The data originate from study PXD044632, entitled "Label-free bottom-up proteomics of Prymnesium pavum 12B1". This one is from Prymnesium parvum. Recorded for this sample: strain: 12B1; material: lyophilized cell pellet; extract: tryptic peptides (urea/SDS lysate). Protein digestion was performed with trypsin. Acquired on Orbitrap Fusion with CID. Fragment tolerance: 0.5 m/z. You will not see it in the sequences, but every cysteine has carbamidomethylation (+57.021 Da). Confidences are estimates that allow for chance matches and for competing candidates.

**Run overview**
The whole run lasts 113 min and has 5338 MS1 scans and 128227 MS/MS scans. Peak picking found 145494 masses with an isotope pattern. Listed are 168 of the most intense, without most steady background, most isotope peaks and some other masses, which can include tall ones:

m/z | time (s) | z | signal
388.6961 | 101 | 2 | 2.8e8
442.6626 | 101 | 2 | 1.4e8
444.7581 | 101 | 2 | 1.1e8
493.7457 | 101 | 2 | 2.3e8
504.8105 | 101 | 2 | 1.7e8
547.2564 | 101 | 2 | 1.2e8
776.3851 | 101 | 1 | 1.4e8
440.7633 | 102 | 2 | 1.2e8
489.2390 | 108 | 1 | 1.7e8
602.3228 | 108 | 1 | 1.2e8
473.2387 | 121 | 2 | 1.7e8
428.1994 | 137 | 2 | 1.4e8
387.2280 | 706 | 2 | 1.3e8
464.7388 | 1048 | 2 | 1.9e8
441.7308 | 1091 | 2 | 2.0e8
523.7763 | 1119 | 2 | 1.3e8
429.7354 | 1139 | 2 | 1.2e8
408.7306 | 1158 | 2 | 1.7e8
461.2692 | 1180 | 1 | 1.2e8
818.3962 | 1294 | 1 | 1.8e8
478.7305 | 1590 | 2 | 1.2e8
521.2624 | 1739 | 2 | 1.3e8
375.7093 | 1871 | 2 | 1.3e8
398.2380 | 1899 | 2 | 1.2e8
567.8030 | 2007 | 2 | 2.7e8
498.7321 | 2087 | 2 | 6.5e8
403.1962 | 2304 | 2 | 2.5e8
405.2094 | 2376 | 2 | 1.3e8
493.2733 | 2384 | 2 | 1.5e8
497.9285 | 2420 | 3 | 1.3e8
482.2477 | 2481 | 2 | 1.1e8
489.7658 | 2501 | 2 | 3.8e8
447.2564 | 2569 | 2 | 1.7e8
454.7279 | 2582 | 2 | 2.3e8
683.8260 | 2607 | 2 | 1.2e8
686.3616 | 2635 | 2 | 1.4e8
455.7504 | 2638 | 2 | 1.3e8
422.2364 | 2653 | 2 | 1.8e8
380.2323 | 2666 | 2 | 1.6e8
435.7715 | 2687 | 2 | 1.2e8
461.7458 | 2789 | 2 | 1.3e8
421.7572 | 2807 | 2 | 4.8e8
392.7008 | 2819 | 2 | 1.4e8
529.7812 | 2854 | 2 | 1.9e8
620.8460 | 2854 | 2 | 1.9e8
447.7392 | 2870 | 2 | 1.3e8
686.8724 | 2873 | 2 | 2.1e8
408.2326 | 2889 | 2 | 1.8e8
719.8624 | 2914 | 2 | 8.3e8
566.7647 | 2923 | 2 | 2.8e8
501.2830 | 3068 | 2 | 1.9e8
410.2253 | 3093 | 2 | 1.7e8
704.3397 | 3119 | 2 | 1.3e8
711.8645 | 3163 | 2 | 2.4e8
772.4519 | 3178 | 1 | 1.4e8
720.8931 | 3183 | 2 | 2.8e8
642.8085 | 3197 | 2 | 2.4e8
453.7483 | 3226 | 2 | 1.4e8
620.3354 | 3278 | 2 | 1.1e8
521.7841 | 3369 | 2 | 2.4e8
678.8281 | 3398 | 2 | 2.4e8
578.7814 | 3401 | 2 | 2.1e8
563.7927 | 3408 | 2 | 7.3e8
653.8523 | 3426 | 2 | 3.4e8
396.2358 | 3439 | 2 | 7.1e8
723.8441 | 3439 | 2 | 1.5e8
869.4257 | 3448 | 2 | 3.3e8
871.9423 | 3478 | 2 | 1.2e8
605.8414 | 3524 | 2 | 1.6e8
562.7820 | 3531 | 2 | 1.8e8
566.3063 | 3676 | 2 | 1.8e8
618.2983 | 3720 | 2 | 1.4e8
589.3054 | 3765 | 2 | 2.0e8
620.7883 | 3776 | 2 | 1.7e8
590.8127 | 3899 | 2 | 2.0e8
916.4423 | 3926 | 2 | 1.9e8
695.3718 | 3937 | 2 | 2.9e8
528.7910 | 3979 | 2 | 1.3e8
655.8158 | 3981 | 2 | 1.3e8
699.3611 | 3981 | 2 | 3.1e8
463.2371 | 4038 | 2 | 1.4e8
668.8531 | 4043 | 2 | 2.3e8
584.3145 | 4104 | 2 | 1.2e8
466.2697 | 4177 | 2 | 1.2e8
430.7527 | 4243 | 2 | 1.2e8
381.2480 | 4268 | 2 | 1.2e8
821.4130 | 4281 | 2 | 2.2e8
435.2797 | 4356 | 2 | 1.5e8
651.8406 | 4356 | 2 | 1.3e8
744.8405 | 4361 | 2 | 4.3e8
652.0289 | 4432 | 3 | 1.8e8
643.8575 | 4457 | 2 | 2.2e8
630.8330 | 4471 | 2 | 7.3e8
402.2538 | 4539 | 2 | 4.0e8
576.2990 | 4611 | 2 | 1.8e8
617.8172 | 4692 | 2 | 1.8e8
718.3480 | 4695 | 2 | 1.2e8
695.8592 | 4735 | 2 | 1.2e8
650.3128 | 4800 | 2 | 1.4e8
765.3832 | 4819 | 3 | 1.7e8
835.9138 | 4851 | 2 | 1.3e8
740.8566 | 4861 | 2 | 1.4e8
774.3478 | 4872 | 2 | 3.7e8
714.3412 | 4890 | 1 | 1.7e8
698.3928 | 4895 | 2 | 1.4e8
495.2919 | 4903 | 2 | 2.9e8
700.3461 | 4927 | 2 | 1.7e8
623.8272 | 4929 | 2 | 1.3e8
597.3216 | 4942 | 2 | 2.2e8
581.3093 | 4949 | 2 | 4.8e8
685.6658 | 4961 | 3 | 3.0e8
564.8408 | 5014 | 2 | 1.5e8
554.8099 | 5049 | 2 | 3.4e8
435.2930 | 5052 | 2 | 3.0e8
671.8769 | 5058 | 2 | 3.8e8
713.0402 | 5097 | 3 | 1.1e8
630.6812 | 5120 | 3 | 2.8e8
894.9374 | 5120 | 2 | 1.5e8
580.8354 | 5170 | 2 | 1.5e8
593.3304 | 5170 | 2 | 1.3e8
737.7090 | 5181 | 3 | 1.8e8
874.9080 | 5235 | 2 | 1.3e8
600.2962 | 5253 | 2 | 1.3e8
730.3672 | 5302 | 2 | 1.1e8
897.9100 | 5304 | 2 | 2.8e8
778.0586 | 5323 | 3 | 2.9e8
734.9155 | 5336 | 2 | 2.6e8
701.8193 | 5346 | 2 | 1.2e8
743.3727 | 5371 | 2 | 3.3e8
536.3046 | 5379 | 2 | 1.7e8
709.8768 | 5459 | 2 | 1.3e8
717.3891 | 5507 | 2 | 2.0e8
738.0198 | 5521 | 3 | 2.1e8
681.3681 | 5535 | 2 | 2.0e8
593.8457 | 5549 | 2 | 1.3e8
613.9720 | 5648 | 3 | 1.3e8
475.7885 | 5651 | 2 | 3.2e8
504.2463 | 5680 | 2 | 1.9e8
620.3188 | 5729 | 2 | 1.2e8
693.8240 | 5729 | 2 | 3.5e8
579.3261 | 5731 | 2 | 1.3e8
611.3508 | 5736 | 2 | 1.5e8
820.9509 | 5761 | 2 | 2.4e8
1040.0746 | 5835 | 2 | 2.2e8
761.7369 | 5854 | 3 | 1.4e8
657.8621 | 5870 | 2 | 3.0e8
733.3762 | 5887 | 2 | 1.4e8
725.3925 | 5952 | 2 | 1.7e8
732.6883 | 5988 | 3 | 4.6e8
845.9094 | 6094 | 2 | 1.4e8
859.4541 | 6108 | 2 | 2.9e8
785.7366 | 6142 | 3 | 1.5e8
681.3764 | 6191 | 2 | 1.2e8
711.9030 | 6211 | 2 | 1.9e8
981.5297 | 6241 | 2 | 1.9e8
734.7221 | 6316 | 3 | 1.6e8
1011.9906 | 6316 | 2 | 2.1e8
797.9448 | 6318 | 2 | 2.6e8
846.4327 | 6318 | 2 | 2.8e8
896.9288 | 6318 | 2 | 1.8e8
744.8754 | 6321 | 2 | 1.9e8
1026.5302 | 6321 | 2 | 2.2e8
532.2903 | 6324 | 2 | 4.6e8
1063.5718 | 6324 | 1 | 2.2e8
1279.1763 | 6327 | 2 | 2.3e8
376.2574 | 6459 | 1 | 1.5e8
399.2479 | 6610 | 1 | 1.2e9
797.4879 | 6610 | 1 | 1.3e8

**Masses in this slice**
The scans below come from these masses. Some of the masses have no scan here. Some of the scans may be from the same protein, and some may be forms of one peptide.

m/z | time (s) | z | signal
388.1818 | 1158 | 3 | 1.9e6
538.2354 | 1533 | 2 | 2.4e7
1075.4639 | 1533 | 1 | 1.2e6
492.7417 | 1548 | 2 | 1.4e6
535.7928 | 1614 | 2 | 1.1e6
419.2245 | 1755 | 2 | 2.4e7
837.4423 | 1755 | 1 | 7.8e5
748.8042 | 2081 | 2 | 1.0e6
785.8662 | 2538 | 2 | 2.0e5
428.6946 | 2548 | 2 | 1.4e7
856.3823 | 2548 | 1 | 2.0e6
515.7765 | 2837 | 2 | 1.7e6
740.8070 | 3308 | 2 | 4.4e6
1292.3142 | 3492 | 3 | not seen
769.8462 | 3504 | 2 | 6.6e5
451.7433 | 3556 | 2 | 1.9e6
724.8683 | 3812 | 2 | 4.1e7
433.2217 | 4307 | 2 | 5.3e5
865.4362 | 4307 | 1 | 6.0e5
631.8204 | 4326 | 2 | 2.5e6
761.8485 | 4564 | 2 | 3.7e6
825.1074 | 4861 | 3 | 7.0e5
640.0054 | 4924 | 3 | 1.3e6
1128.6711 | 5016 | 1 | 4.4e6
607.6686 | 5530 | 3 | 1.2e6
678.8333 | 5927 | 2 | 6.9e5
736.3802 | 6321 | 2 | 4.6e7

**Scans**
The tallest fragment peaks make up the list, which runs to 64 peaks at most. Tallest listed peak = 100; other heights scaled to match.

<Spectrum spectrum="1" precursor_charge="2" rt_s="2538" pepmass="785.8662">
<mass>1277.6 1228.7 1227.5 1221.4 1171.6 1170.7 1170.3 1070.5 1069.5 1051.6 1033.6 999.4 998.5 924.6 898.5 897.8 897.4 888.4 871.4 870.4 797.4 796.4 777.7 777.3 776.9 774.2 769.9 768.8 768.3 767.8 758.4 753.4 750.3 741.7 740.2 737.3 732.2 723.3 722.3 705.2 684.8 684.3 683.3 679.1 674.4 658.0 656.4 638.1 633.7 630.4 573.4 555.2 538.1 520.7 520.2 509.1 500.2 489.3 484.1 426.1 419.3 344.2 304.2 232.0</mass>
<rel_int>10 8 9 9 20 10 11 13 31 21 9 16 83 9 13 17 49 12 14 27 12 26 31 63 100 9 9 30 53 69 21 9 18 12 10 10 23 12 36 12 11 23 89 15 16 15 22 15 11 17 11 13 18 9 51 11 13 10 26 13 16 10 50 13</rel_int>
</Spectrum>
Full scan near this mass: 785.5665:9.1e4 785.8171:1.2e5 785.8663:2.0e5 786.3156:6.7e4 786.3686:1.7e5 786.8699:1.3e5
Candidate: AGSQGTATTIYTDER
Chance of being right: 99%
Source protein: RNA helicase (AB1Y20_012499, A0AB34IK08)
Assigned peaks: 304.2 y2+; 344.2 b4+; 419.3 y3+; 484.1 b6-H2O+; 520.2 y4+; 555.2 b7-H2O+; 656.4 b8-H2O+; 674.4 b8+; 683.3 y5+; 684.3 y5+ iso1; 758.4 b9-NH3+; 776.9 p-H2O++; 796.4 y6+; 797.4 y6+ iso1; 870.4 b10-H2O+; 888.4 b10+; 897.4 y7+; 998.5 y8+; 999.4 y8+ iso1; 1051.6 b11+; 1069.5 y9+; 1070.5 y9+ iso1; 1170.7 y10+; 1227.5 y11+; 1228.7 y11+ iso1

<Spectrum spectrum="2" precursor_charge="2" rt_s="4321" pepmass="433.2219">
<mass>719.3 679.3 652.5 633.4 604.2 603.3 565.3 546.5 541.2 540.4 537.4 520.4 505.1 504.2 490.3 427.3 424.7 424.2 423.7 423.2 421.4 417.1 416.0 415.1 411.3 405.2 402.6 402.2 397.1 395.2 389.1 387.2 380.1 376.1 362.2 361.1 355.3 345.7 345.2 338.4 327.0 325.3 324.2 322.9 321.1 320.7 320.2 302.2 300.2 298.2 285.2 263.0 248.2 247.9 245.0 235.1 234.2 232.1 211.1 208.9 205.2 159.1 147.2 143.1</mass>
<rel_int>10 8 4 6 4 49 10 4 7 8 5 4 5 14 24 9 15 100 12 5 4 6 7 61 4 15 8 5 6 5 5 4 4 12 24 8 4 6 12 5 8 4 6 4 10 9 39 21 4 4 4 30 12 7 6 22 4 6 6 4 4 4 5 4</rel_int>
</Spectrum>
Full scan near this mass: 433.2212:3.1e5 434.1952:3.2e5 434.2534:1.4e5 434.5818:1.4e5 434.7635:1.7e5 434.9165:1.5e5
Candidate: [Formyl]-FSGLANTK
Chance of being right: 90%
Source protein: Ribosomal eL28/Mak16 domain-containing protein (AB1Y20_001962, A0AB34J9N1)
Assigned peaks: 147.2 y1+; 235.1 a2+; 245.0 b2-H2O+; 248.2 y2+; 263.0 b2+; 302.2 b3-H2O+ or y6++; 320.2 b3+; 345.2 y3-NH3+; 362.2 y3+; 405.2 a4+; 415.1 b4-H2O+; 416.0 b4-H2O+ iso1; 424.2 p-H2O++; 504.2 b5+; 505.1 b5+ iso1; 603.3 y6+; 604.2 y6+ iso1; 719.3 b7+

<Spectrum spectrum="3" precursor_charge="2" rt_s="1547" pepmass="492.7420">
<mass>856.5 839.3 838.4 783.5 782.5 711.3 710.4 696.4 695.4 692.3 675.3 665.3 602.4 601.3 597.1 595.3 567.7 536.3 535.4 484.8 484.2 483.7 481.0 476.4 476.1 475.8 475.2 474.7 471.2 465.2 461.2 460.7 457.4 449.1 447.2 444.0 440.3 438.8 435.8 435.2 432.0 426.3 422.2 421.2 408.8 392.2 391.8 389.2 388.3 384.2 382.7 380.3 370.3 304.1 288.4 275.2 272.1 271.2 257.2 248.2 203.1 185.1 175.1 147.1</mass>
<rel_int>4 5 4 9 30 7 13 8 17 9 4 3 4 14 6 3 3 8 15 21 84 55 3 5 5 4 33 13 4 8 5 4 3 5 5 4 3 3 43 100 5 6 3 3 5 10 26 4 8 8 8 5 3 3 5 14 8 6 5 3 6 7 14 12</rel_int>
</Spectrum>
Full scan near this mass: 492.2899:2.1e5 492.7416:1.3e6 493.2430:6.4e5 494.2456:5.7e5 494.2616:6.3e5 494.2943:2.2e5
Candidate: DSSCFLKK
Chance of being right: 99%
Source protein: Ribosomal eL28/Mak16 domain-containing protein (AB1Y20_001962, A0AB34J9N1)
Assigned peaks: 147.1 y1+; 175.1 a2+; 185.1 b2-H2O+; 203.1 b2+; 257.2 y2-H2O+; 272.1 b3-H2O+; 275.2 y2+; 370.3 y3-H2O+; 388.3 y3+; 391.8 y6++; 422.2 a4+; 435.2 y7++; 484.2 p-H2O++; 535.4 y4+; 692.3 b6-H2O+; 695.4 y5+; 696.4 y5+ iso1; 710.4 b6+; 711.3 b6+ iso1; 782.5 y6+; 783.5 y6+ iso1; 838.4 b7+

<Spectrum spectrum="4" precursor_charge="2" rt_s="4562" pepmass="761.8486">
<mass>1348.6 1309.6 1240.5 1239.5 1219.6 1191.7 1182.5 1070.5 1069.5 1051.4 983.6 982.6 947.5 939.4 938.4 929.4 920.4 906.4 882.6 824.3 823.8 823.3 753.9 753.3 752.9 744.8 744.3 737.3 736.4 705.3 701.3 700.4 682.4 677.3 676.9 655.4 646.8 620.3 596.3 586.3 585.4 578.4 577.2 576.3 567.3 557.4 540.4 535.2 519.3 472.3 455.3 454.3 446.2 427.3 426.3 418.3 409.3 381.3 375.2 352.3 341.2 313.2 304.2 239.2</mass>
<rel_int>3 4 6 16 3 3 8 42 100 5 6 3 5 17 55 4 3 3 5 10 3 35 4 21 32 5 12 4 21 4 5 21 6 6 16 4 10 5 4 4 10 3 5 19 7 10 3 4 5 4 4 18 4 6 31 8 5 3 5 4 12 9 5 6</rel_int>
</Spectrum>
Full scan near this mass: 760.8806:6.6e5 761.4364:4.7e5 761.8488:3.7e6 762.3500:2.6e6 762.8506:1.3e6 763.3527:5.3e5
Candidate: LGLGIMDSCGTNER
Chance of being right: 99%
Source protein: Dynactin subunit 6 (AB1Y20_013688, A0AB34IHC6)
Assigned peaks: 304.2 y2+; 313.2 a4+; 341.2 b4+; 418.3 y3+; 426.3 a5+; 454.3 b5+; 455.3 b5+ iso1; 519.3 y4+; 535.2 y9++; 557.4 a6+; 567.3 b6-H2O+; 576.3 y5+; 577.2 y5+ iso1; 585.4 b6+; 586.3 b6+ iso1; 620.3 y11++; 676.9 y12++; 682.4 b7-H2O+; 700.4 b7+; 701.3 b7+ iso1; 705.3 y13++; 736.4 y6+; 737.3 y6+ iso1; 752.9 p-H2O++; 823.3 y7+; 920.4 y8-H2O+; 929.4 b9-H2O+; 938.4 y8+; 939.4 y8+ iso1; 947.5 b9+; 1051.4 y9-H2O+; 1069.5 y9+; 1070.5 y9+ iso1; 1182.5 y10+; 1219.6 b12+; 1239.5 y11+; 1240.5 y11+ iso1; 1348.6 b13+

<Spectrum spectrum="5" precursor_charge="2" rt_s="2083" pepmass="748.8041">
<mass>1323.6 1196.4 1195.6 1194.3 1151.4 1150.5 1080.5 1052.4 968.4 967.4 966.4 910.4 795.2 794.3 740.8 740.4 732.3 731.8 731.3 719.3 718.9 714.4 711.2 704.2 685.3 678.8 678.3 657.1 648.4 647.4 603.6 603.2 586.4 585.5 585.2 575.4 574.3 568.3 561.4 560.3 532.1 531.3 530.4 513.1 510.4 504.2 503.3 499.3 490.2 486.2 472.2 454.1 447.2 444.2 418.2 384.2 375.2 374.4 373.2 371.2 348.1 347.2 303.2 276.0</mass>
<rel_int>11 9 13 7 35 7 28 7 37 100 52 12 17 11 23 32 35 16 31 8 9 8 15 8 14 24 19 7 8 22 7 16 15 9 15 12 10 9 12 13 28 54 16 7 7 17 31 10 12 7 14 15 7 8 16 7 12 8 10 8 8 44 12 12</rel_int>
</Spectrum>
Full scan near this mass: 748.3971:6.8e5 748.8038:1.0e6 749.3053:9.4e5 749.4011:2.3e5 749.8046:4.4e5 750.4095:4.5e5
Candidate: AACDIGDM[Oxidation]SNVGDR
Chance of being right: 99%
Source protein: Dynactin subunit 6 (AB1Y20_013688, A0AB34IHC6)
Assigned peaks: 303.2 b3+; 347.2 y3+; 418.2 b4+; 503.3 a5+; 531.3 b5+; 560.3 y5+; 647.4 y6+; 648.4 y6+ iso1; 685.3 b7-H2O+; 794.3 y7+; 966.4 y9+; 1150.5 b11+

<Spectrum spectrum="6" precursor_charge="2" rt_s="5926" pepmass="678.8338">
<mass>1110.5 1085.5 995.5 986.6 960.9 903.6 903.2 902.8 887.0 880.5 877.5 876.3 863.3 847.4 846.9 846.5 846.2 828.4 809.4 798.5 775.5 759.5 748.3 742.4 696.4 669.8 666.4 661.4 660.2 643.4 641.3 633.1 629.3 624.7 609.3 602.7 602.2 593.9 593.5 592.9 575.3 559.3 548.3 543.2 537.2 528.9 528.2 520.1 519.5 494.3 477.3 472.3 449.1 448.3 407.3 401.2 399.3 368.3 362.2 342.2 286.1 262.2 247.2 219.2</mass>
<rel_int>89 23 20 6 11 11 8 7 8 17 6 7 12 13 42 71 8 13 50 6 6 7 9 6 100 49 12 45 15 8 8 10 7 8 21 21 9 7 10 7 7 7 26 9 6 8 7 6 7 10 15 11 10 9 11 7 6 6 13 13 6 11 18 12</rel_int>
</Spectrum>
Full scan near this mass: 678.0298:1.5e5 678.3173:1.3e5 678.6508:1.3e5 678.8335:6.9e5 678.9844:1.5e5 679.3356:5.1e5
Candidate: VFDDAISDSIFK
Chance of being right: 99%
Source protein: Uncharacterized protein (AB1Y20_002378, A0AB34JBK3)
Assigned peaks: 219.2 a2+; 247.2 b2+; 362.2 b3+; 407.3 y3+; 449.1 a4+; 477.3 b4+ or y4-NH3+; 494.3 y4+; 548.3 b5+; 609.3 y5+; 629.3 y11++; 643.4 b6-H2O+; 661.4 b6+; 669.8 p-H2O++; 696.4 y6+; 748.3 b7+; 809.4 y7+; 863.3 b8+; 880.5 y8+; 995.5 y9+; 1110.5 y10+

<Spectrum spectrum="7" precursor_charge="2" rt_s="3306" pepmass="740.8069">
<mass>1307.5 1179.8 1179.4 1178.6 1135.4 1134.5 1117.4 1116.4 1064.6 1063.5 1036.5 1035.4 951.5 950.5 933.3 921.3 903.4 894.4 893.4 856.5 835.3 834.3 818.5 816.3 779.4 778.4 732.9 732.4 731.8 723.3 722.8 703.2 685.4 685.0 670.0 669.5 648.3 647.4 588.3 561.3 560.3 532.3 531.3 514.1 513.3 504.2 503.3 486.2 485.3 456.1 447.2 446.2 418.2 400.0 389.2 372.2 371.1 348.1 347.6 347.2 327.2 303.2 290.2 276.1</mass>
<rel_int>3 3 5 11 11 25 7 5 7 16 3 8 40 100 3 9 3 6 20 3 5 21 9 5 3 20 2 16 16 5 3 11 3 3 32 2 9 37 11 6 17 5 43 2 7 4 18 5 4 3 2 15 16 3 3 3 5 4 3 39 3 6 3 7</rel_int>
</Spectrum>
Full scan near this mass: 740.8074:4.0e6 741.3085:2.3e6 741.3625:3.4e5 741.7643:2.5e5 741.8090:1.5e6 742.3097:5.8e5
Relative to scan 5, this peptide measures about 15.99 Da lighter. Recurring here: scan 5's b3+, b4+, b5+, y3+, y5+ and y6+. Shifted by that mass: scan 5's b11+ to 1134.5, y7+ to 778.4, y9+ to 950.5.
Candidate: AACDIGDMSNVGDR
Chance of being right: 99%
Source protein: Dynactin subunit 6 (AB1Y20_013688, A0AB34IHC6)
Assigned peaks: 290.2 y2+; 303.2 b3+; 347.2 y3+; 418.2 b4+; 446.2 y4+; 503.3 a5+; 513.3 b5-H2O+; 514.1 b5-H2O+ iso1; 531.3 b5+; 560.3 y5+; 561.3 y5+ iso1; 588.3 b6+; 647.4 y6+; 648.3 y6+ iso1; 670.0 y12++; 685.4 b7-H2O+; 703.2 b7+; 731.8 p-H2O++; 778.4 y7+; 779.4 y7+ iso1; 816.3 b8-H2O+; 834.3 b8+; 835.3 b8+ iso1; 893.4 y8+; 894.4 y8+ iso1; 903.4 b9-H2O+; 921.3 b9+; 950.5 y9+; 951.5 y9+ iso1; 1035.4 b10+; 1036.5 b10+ iso1; 1063.5 y10+; 1064.6 y10+ iso1; 1116.4 b11-H2O+; 1117.4 b11-NH3+; 1134.5 b11+; 1135.4 b11+ iso1; 1178.6 y11+; 1179.4 y11+ iso1

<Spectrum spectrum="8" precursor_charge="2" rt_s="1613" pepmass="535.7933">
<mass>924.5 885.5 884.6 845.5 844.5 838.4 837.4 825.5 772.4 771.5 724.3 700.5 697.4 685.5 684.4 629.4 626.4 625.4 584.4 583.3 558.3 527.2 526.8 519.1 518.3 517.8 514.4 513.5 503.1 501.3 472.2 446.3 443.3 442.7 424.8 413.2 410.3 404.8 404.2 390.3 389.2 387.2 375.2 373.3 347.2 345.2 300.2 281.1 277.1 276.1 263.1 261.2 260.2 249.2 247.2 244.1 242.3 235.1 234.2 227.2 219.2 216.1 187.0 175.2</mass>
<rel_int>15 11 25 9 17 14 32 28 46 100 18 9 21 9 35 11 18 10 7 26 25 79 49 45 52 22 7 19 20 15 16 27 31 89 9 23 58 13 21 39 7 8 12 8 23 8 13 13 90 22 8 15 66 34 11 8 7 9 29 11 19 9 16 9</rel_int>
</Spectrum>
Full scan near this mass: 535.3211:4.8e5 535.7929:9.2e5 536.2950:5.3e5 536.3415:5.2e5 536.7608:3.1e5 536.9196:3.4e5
Candidate: GEISTHVISK
Chance of being right: 99%
Source protein: Uncharacterized protein (AB1Y20_013445, A0AB34IFG7)
Assigned peaks: 187.0 b2+; 216.1 y2-H2O+; 234.2 y2+; 300.2 b3+; 347.2 y3+; 387.2 b4+; 442.7 y8++; 446.3 y4+; 526.8 p-H2O++; 583.3 y5+; 584.4 y5+ iso1; 625.4 b6+; 684.4 y6+; 685.5 y6+ iso1; 724.3 b7+; 771.5 y7+; 772.4 y7+ iso1; 837.4 b8+; 838.4 b8+ iso1; 884.6 y8+; 885.5 y8+ iso1; 924.5 b9+

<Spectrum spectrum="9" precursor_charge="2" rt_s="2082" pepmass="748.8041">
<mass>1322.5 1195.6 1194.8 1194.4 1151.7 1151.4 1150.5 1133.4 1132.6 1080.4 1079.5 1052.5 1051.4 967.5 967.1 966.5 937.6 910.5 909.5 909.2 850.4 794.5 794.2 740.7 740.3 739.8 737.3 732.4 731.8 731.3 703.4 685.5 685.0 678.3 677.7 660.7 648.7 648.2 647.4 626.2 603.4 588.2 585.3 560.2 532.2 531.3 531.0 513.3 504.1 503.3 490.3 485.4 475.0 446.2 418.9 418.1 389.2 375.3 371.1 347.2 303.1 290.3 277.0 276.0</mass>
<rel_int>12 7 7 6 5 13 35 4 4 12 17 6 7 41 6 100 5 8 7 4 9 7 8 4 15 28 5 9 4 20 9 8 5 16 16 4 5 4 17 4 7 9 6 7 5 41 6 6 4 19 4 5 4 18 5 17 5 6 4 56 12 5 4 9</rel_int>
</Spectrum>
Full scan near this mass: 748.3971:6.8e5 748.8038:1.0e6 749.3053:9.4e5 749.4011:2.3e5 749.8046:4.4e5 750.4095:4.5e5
Same precursor as scan 5 and at about the same time. Shared peaks include that scan's b3+, b4+, b5+, b11+, y3+, y6+, y7+ and y9+.
Candidate: AACDIGDM[Oxidation]SNVGDR
Chance of being right: 99%
Source protein: Dynactin subunit 6 (AB1Y20_013688, A0AB34IHC6)
Assigned peaks: 290.3 y2+; 303.1 b3+; 347.2 y3+; 418.1 b4+; 446.2 y4+; 503.3 a5+; 513.3 b5-H2O+; 531.3 b5+; 532.2 b5+ iso1; 588.2 b6+; 647.4 y6+; 677.7 y12++; 703.4 b7+; 739.8 p-H2O++; 794.5 y7+; 850.4 b8+; 966.5 y9+; 1051.4 b10+; 1052.5 b10+ iso1; 1079.5 y10+; 1080.4 y10+ iso1; 1150.5 b11+; 1151.4 b11+ iso1; 1322.5 b13+

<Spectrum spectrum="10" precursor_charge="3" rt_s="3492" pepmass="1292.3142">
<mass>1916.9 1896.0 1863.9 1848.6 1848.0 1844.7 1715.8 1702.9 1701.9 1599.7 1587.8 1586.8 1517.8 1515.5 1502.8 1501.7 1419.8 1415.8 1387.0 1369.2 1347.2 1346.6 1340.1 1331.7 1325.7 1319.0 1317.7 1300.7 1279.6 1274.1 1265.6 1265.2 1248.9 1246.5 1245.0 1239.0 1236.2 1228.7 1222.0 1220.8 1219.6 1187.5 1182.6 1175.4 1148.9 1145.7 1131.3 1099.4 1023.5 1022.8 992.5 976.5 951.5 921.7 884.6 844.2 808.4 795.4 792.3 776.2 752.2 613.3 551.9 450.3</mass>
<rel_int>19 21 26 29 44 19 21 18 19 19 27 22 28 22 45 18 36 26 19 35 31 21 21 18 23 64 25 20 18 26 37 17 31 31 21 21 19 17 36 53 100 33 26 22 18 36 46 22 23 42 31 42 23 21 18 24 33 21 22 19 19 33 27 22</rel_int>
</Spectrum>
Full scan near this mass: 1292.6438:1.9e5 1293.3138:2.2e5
Candidate: unidentified

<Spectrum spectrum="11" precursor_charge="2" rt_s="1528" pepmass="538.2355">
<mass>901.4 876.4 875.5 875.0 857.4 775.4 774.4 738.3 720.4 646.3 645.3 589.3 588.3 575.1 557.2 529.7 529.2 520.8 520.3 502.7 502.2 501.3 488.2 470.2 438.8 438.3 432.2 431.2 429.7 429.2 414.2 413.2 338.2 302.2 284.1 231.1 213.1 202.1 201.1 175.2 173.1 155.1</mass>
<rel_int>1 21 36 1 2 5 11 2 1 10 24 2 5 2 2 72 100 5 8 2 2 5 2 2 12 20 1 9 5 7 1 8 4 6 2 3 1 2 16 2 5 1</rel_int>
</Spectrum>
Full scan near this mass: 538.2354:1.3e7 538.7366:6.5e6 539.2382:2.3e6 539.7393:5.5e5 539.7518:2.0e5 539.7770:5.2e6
Candidate: AETEGSYYR
Chance of being right: 99%
Source protein: Ribosomal eL28/Mak16 domain-containing protein (AB1Y20_001962, A0AB34J9N1)
Assigned peaks: 173.1 a2+; 175.2 y1+; 201.1 b2+; 302.2 b3+; 338.2 y2+; 413.2 b4-H2O+; 414.2 b4-H2O+ iso1; 429.2 y7-H2O++; 431.2 b4+; 432.2 b4+ iso1; 438.3 y7++; 488.2 b5+; 501.3 y3+; 502.2 y3+ iso1; 529.2 p-H2O++; 588.3 y4+; 589.3 y4+ iso1; 645.3 y5+; 646.3 y5+ iso1; 738.3 b7+; 774.4 y6+; 775.4 y6+ iso1; 875.5 y7+; 876.4 y7+ iso1; 901.4 b8+

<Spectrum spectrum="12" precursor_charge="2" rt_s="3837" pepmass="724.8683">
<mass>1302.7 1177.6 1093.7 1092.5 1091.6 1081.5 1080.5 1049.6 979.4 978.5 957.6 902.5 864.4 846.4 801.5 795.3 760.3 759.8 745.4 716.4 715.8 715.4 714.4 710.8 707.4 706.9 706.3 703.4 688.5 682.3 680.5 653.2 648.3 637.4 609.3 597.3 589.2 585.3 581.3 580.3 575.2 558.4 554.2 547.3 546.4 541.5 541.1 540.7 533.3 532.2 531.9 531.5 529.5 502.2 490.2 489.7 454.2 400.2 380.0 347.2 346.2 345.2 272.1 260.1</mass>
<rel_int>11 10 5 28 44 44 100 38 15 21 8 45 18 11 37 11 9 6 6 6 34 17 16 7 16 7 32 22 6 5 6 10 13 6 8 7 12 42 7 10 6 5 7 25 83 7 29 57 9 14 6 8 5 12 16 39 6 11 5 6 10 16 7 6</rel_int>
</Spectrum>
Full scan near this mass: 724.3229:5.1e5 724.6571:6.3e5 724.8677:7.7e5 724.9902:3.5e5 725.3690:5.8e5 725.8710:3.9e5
Candidate: TGIQFTSEPNNIK
Chance of being right: 99%
Source protein: Ribosomal eL28/Mak16 domain-containing protein (AB1Y20_001962, A0AB34J9N1)
Assigned peaks: 260.1 y2+; 272.1 b3+; 400.2 b4+; 547.3 b5+; 580.3 y10-H2O++; 585.3 y5+; 589.2 y10++; 648.3 b6+; 714.4 y6+; 715.8 p-H2O++; 801.5 y7+; 846.4 b8-H2O+; 864.4 b8+; 902.5 y8+; 1049.6 y9+; 1177.6 y10+; 1302.7 b12+

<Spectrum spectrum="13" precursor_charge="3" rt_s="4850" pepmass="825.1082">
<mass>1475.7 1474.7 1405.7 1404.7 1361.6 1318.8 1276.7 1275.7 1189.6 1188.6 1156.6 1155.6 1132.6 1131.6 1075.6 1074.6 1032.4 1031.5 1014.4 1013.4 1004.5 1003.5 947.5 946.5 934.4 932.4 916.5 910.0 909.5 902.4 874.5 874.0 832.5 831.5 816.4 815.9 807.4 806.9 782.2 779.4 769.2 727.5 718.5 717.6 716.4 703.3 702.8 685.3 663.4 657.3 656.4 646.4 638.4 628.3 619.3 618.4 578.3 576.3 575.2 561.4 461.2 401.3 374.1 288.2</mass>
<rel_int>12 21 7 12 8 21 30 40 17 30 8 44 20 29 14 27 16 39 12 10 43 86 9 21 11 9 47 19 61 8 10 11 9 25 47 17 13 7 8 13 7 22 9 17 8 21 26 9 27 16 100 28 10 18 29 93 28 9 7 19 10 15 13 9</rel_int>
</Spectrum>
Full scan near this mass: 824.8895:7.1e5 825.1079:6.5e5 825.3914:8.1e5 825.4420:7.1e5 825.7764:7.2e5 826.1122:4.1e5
Candidate: FVPQAIAPSPPAAAPAAPATAVGASSR
Chance of being right: 90%
Source protein: Uncharacterized protein (AB1Y20_013445, A0AB34IFG7)
Assigned peaks: 576.3 y6+; 578.3 y13++; 638.4 b6-H2O+; 656.4 b6+; 657.3 b6+ iso1; 685.3 y16++; 727.5 b7+; 779.4 b17++; 782.2 y18++; 807.4 b8-NH3+; 816.4 y19-H2O++; 874.0 y20++; 909.5 y21++; 916.5 y10+; 1155.6 y13+; 1156.6 y13+ iso1; 1318.8 b14+

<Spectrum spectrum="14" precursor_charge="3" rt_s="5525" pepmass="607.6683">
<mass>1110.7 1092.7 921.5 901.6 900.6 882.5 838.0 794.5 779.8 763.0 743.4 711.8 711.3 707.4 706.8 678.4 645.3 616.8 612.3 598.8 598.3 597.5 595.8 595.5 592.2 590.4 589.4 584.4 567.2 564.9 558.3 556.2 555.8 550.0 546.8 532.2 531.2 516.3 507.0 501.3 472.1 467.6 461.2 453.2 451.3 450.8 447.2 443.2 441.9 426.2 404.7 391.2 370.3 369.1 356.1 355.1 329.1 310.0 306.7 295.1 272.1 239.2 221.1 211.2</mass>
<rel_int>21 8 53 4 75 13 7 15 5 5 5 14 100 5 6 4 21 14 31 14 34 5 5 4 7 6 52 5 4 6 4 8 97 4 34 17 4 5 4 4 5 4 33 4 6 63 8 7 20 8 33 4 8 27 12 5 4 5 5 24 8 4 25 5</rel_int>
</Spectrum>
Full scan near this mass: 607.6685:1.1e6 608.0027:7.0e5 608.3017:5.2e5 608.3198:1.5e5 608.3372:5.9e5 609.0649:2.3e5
Candidate: RDPGWVPLPTLGGQLSK
Chance of being right: 99%
Source protein: Dynactin subunit 6 (AB1Y20_013688, A0AB34IHC6)
Assigned peaks: 272.1 b2+; 295.1 y6++; 306.7 b5++; 356.1 b6++; 369.1 b3+; 370.3 b3+ iso1; 404.7 b7++; 426.2 b4+; 441.9 y9-H2O++; 450.8 y9++; 461.2 b8++; 532.2 y5+; 555.8 y11++; 589.4 y6+; 590.4 y6+ iso1; 612.3 b5+; 616.8 b11++; 645.3 b12++; 711.3 b6+; 794.5 b15++; 838.0 b16++; 882.5 y9-H2O+; 900.6 y9+; 901.6 y9+ iso1; 921.5 b8+; 1110.7 y11+

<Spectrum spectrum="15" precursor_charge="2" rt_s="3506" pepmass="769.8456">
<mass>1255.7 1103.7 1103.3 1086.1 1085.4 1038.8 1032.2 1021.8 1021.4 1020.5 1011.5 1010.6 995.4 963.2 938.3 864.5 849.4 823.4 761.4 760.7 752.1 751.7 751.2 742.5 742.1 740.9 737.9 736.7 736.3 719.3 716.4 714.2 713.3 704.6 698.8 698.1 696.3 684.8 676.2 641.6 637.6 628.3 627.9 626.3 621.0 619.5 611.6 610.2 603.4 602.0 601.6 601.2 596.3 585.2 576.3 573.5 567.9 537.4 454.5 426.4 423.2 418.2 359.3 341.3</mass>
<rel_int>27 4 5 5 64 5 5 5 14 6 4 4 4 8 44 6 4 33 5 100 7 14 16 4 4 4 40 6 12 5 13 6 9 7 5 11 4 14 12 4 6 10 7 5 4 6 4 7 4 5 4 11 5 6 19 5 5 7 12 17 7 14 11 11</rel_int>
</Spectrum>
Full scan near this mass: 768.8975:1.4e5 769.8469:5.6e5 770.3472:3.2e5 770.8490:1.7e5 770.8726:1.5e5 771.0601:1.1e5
Against scan 4, the neutral mass is about 15.99 Da heavier. Shared peaks include scan 4's b4+, b5+, y3+, y5+, y6+, y7+ and y8+. Shifted by that mass, divided by the ion's charge: scan 4's b7+ to 716.4, y9+ to 1085.4, y11+ to 1255.7, y11++ to 628.3, y12++ to 684.8.
Candidate: LGLGIM[Oxidation]DSCGTNER
Chance of being right: 99%
Source protein: Dynactin subunit 6 (AB1Y20_013688, A0AB34IHC6)
Assigned peaks: 341.3 b4+; 418.2 y3+; 426.4 a5+; 454.5 b5+; 576.3 y5+; 628.3 y11++; 684.8 y12++; 713.3 y13++; 716.4 b7+; 719.3 y6-NH3+; 736.3 y6+; 760.7 p-H2O++; 823.4 y7+; 938.3 y8+; 1020.5 b10+; 1085.4 y9+; 1255.7 y11+

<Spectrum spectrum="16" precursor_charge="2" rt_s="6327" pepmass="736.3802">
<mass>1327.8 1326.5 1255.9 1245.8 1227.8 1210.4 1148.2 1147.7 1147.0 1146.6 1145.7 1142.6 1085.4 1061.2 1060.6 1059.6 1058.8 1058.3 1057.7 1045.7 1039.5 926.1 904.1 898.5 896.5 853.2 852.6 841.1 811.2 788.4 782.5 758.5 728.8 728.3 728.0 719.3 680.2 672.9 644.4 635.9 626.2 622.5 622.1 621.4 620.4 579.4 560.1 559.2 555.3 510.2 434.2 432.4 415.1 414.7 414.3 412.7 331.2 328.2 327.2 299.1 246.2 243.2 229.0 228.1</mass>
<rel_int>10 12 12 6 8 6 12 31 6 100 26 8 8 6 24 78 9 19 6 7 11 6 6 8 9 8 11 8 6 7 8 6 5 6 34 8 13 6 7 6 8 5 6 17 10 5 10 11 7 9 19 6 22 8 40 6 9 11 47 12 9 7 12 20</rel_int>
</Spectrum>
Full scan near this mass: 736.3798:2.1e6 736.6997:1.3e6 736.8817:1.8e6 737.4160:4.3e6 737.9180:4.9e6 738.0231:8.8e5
Candidate: [Acetyl]-ANVSPDLLWGMVK
Chance of being right: 99%
Source protein: Ribosomal eL28/Mak16 domain-containing protein (AB1Y20_001962, A0AB34J9N1)
Assigned peaks: 228.1 b2+; 246.2 y2+; 299.1 a3+; 327.2 b3+; 414.3 b4+; 434.2 y4+; 620.4 y5+; 626.2 b6+; 680.2 y12++; 852.6 b8+; 1058.8 y9+; 1145.7 y10+; 1227.8 y11-NH3+

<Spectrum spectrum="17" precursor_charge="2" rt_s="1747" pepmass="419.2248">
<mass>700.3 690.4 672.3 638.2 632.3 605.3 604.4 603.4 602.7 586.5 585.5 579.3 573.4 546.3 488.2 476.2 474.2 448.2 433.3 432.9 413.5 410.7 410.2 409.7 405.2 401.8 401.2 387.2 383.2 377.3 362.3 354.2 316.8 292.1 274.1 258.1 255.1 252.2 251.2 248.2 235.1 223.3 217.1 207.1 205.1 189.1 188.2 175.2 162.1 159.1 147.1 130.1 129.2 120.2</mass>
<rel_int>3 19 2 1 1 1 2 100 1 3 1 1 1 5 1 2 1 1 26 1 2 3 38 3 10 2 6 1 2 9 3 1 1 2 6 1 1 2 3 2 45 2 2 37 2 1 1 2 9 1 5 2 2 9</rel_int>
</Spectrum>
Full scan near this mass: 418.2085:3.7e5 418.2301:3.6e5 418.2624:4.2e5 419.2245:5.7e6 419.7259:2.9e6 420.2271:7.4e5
Relative to scan 2, this peptide measures about 27.99 Da lighter. Recurring here: scan 2's y1+, y2+, y3+ and y6+. Shifted by that mass: scan 2's b2+ to 235.1, b3+ to 292.1.
Candidate: FSGLANTK
Chance of being right: 99%
Source protein: Ribosomal eL28/Mak16 domain-containing protein (AB1Y20_001962, A0AB34J9N1)
Assigned peaks: 130.1 y1-NH3+; 147.1 y1+; 207.1 a2+; 235.1 b2+; 248.2 y2+; 274.1 b3-H2O+; 292.1 b3+; 362.3 y3+; 377.3 a4+; 405.2 b4+; 410.2 p-H2O++; 433.3 y4+; 546.3 y5+; 603.4 y6+; 604.4 y6+ iso1; 672.3 y7-H2O+; 690.4 y7+

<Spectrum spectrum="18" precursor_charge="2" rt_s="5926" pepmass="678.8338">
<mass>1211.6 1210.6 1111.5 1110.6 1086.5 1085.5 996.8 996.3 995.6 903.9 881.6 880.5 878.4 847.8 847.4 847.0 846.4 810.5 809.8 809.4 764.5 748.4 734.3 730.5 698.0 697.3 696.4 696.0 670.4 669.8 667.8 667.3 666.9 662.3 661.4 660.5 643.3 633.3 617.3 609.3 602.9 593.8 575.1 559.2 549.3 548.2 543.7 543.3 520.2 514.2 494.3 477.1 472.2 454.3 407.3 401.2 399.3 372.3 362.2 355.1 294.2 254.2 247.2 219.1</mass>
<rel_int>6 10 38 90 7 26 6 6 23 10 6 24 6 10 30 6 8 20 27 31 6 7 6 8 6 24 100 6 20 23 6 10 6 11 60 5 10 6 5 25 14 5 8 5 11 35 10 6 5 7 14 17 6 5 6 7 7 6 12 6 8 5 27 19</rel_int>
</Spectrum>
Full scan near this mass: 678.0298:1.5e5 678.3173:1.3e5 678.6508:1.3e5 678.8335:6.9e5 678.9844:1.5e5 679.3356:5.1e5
Same precursor as scan 6 and at about the same time. The peaks in common include that scan's y3+, y4+, y5+, y6+, y7+, y8+, y9+ and y10+.
Candidate: VFDDAISDSIFK
Chance of being right: 99%
Source protein: Uncharacterized protein (AB1Y20_002378, A0AB34JBK3)
Assigned peaks: 219.1 a2+; 247.2 b2+; 294.2 y2+; 362.2 b3+; 407.3 y3+; 477.1 b4+; 494.3 y4+; 520.2 a5+; 548.2 b5+; 549.3 b5+ iso1; 609.3 y5+; 633.3 a6+; 643.3 b6-H2O+; 661.4 b6+; 662.3 b6+ iso1; 669.8 p-H2O++; 696.4 y6+; 697.3 y6+ iso1; 730.5 b7-H2O+; 748.4 b7+; 809.4 y7+; 880.5 y8+; 881.6 y8+ iso1; 995.6 y9+; 1110.6 y10+; 1111.5 y10+ iso1; 1210.6 b11+; 1211.6 b11+ iso1

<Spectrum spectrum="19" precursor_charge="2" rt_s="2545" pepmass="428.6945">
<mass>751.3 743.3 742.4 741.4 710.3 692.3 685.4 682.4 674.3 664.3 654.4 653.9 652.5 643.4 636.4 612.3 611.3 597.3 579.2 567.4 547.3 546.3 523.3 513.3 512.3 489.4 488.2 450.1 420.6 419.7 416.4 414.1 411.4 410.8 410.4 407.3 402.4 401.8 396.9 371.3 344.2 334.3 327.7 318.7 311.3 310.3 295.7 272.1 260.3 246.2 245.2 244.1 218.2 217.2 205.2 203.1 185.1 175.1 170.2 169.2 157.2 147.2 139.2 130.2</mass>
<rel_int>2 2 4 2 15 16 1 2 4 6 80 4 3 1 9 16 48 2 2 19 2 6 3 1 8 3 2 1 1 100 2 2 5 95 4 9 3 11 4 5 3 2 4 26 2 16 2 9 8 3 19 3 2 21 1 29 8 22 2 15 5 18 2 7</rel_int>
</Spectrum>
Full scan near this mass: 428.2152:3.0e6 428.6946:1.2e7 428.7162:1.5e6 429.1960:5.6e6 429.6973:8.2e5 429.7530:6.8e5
Compared with scan 3, the neutral mass is about 128.10 Da lighter. The peaks in common include scan 3's b2+, b6+ and y1+. Shifted by that mass, divided by the ion's charge: that scan's y3+ to 260.3 (y2+ here), y4+ to 407.3 (y3+ here), y5+ to 567.4 (y4+ here), y6+ to 654.4 (y5+ here), y6++ to 327.7 (y5++ here).
Candidate: DSSCFLK
Chance of being right: 99%
Source protein: Ribosomal eL28/Mak16 domain-containing protein (AB1Y20_001962, A0AB34J9N1)
Assigned peaks: 130.2 y1-NH3+; 147.2 y1+; 175.1 a2+; 185.1 b2-H2O+; 203.1 b2+; 260.3 y2+; 272.1 b3-H2O+; 318.7 y5-H2O++; 327.7 y5++; 371.3 y6++; 407.3 y3+; 419.7 p-H2O++; 567.4 y4+; 579.2 b5-H2O+; 597.3 b5+; 636.4 y5-H2O+; 654.4 y5+; 692.3 b6-H2O+; 710.3 b6+

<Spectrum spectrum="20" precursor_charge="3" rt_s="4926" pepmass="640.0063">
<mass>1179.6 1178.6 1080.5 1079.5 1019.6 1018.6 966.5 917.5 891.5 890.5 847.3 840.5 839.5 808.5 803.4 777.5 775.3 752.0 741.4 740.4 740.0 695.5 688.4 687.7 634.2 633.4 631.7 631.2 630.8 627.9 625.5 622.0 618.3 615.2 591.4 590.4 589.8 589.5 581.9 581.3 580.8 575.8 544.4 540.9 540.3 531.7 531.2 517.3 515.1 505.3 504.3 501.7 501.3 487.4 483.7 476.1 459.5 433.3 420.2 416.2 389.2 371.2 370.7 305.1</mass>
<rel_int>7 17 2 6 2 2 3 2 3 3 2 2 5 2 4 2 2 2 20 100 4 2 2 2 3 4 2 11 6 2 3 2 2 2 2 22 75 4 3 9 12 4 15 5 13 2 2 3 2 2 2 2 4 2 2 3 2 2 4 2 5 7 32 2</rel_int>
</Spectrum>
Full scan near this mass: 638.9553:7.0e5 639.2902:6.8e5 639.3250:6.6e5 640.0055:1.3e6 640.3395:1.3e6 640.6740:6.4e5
Candidate: HLSANGGVDDLVPVGALQR
Chance of being right: 99%
Source protein: Uncharacterized protein (AB1Y20_013445, A0AB34IFG7)
Assigned peaks: 370.7 y7++; 416.2 y3+; 483.7 b10++; 487.4 y4+; 540.3 b11++; 544.4 y5+; 580.8 b12-H2O++; 589.8 b12++; 740.4 y7+; 741.4 y7+ iso1; 839.5 y8+; 840.5 y8+ iso1; 966.5 b10+; 1079.5 b11+; 1080.5 b11+ iso1; 1178.6 b12+; 1179.6 b12+ iso1

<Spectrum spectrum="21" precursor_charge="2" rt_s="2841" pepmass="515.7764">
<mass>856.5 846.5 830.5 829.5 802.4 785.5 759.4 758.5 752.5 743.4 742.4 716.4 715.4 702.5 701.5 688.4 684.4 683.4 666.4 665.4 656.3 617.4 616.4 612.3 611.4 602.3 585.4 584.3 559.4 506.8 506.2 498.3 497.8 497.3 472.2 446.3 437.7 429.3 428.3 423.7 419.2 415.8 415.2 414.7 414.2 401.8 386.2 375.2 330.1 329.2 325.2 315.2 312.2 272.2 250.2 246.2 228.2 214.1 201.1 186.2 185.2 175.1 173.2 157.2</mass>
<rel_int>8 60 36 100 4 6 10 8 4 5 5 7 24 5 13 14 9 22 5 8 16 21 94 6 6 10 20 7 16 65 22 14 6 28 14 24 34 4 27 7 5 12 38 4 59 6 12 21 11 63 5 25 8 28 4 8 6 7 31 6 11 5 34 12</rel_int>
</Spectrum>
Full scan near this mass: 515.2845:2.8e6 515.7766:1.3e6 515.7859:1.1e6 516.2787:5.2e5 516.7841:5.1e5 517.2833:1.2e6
Candidate: AISAEIAEAR
Chance of being right: 99%
Source protein: Uncharacterized protein (AB1Y20_014167, A0AB34ICX2)
Assigned peaks: 157.2 a2+ or y1-H2O+; 175.1 y1+; 185.2 b2+; 228.2 y2-H2O+; 246.2 y2+; 272.2 b3+; 315.2 a4+; 325.2 b4-H2O+; 375.2 y3+; 428.3 y4-H2O+; 446.3 y4+; 472.2 b5+; 506.8 p-H2O++; 559.4 y5+; 585.4 b6+; 656.3 b7+; 688.4 y6+; 742.4 y7-NH3+; 759.4 y7+; 785.5 b8+; 846.5 y8+; 856.5 b9+

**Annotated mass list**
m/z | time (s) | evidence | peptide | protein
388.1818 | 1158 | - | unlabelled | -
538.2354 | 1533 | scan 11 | AETEGSYYR | Ribosomal eL28/Mak16 domain-containing protein (A0AB34J9N1)
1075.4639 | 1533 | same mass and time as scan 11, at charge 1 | AETEGSYYR | Ribosomal eL28/Mak16 domain-containing protein (A0AB34J9N1)
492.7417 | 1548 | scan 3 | DSSCFLKK | Ribosomal eL28/Mak16 domain-containing protein (A0AB34J9N1)
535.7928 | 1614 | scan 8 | GEISTHVISK | Uncharacterized protein (A0AB34IFG7)
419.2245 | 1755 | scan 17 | FSGLANTK | Ribosomal eL28/Mak16 domain-containing protein (A0AB34J9N1)
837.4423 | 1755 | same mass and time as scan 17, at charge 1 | FSGLANTK | Ribosomal eL28/Mak16 domain-containing protein (A0AB34J9N1)
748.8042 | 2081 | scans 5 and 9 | AACDIGDM[Oxidation]SNVGDR | Dynactin subunit 6 (A0AB34IHC6)
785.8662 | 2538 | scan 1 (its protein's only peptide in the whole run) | AGSQGTATTIYTDER | RNA helicase (A0AB34IK08) (rests on one peptide)
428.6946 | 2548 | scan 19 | DSSCFLK | Ribosomal eL28/Mak16 domain-containing protein (A0AB34J9N1)
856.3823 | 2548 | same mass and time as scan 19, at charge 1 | DSSCFLK | Ribosomal eL28/Mak16 domain-containing protein (A0AB34J9N1)
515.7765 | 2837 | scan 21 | AISAEIAEAR | Uncharacterized protein (A0AB34ICX2)
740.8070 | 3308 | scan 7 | AACDIGDMSNVGDR | Dynactin subunit 6 (A0AB34IHC6)
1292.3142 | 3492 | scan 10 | unlabelled | -
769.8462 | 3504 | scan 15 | LGLGIM[Oxidation]DSCGTNER | Dynactin subunit 6 (A0AB34IHC6)
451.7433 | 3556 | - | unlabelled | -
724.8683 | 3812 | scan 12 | TGIQFTSEPNNIK | Ribosomal eL28/Mak16 domain-containing protein (A0AB34J9N1)
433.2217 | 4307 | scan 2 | [Formyl]-FSGLANTK | Ribosomal eL28/Mak16 domain-containing protein (A0AB34J9N1)
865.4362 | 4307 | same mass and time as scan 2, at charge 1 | [Formyl]-FSGLANTK | Ribosomal eL28/Mak16 domain-containing protein (A0AB34J9N1)
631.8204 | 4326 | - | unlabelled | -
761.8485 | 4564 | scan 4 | LGLGIMDSCGTNER | Dynactin subunit 6 (A0AB34IHC6)
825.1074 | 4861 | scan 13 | FVPQAIAPSPPAAAPAAPATAVGASSR | Uncharacterized protein (A0AB34IFG7)
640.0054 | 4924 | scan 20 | HLSANGGVDDLVPVGALQR | Uncharacterized protein (A0AB34IFG7)
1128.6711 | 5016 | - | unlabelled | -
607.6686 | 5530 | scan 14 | RDPGWVPLPTLGGQLSK | Dynactin subunit 6 (A0AB34IHC6)
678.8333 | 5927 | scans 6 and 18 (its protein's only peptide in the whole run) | VFDDAISDSIFK | Uncharacterized protein (A0AB34JBK3) (rests on one peptide)
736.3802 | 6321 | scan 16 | [Acetyl]-ANVSPDLLWGMVK | Ribosomal eL28/Mak16 domain-containing protein (A0AB34J9N1)

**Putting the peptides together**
- Scans 2, 3, 11, 12, 16, 17 and 19: 6 peptides of Ribosomal eL28/Mak16 domain-containing protein (AB1Y20_001962, A0AB34J9N1). These scans cover residues 2-22, 34-46, 53-60 and 110-118 of its 139 residues.
- Scans 4, 5, 7, 9, 14 and 15: 3 peptides of Dynactin subunit 6 (AB1Y20_013688, A0AB34IHC6). These scans cover residues 41-54, 106-119 and 252-268 of its 279 residues.
- Scans 8, 13 and 20: 3 peptides of Uncharacterized protein (AB1Y20_013445, A0AB34IFG7). These scans cover residues 49-85 and 120-138 of its 213 residues.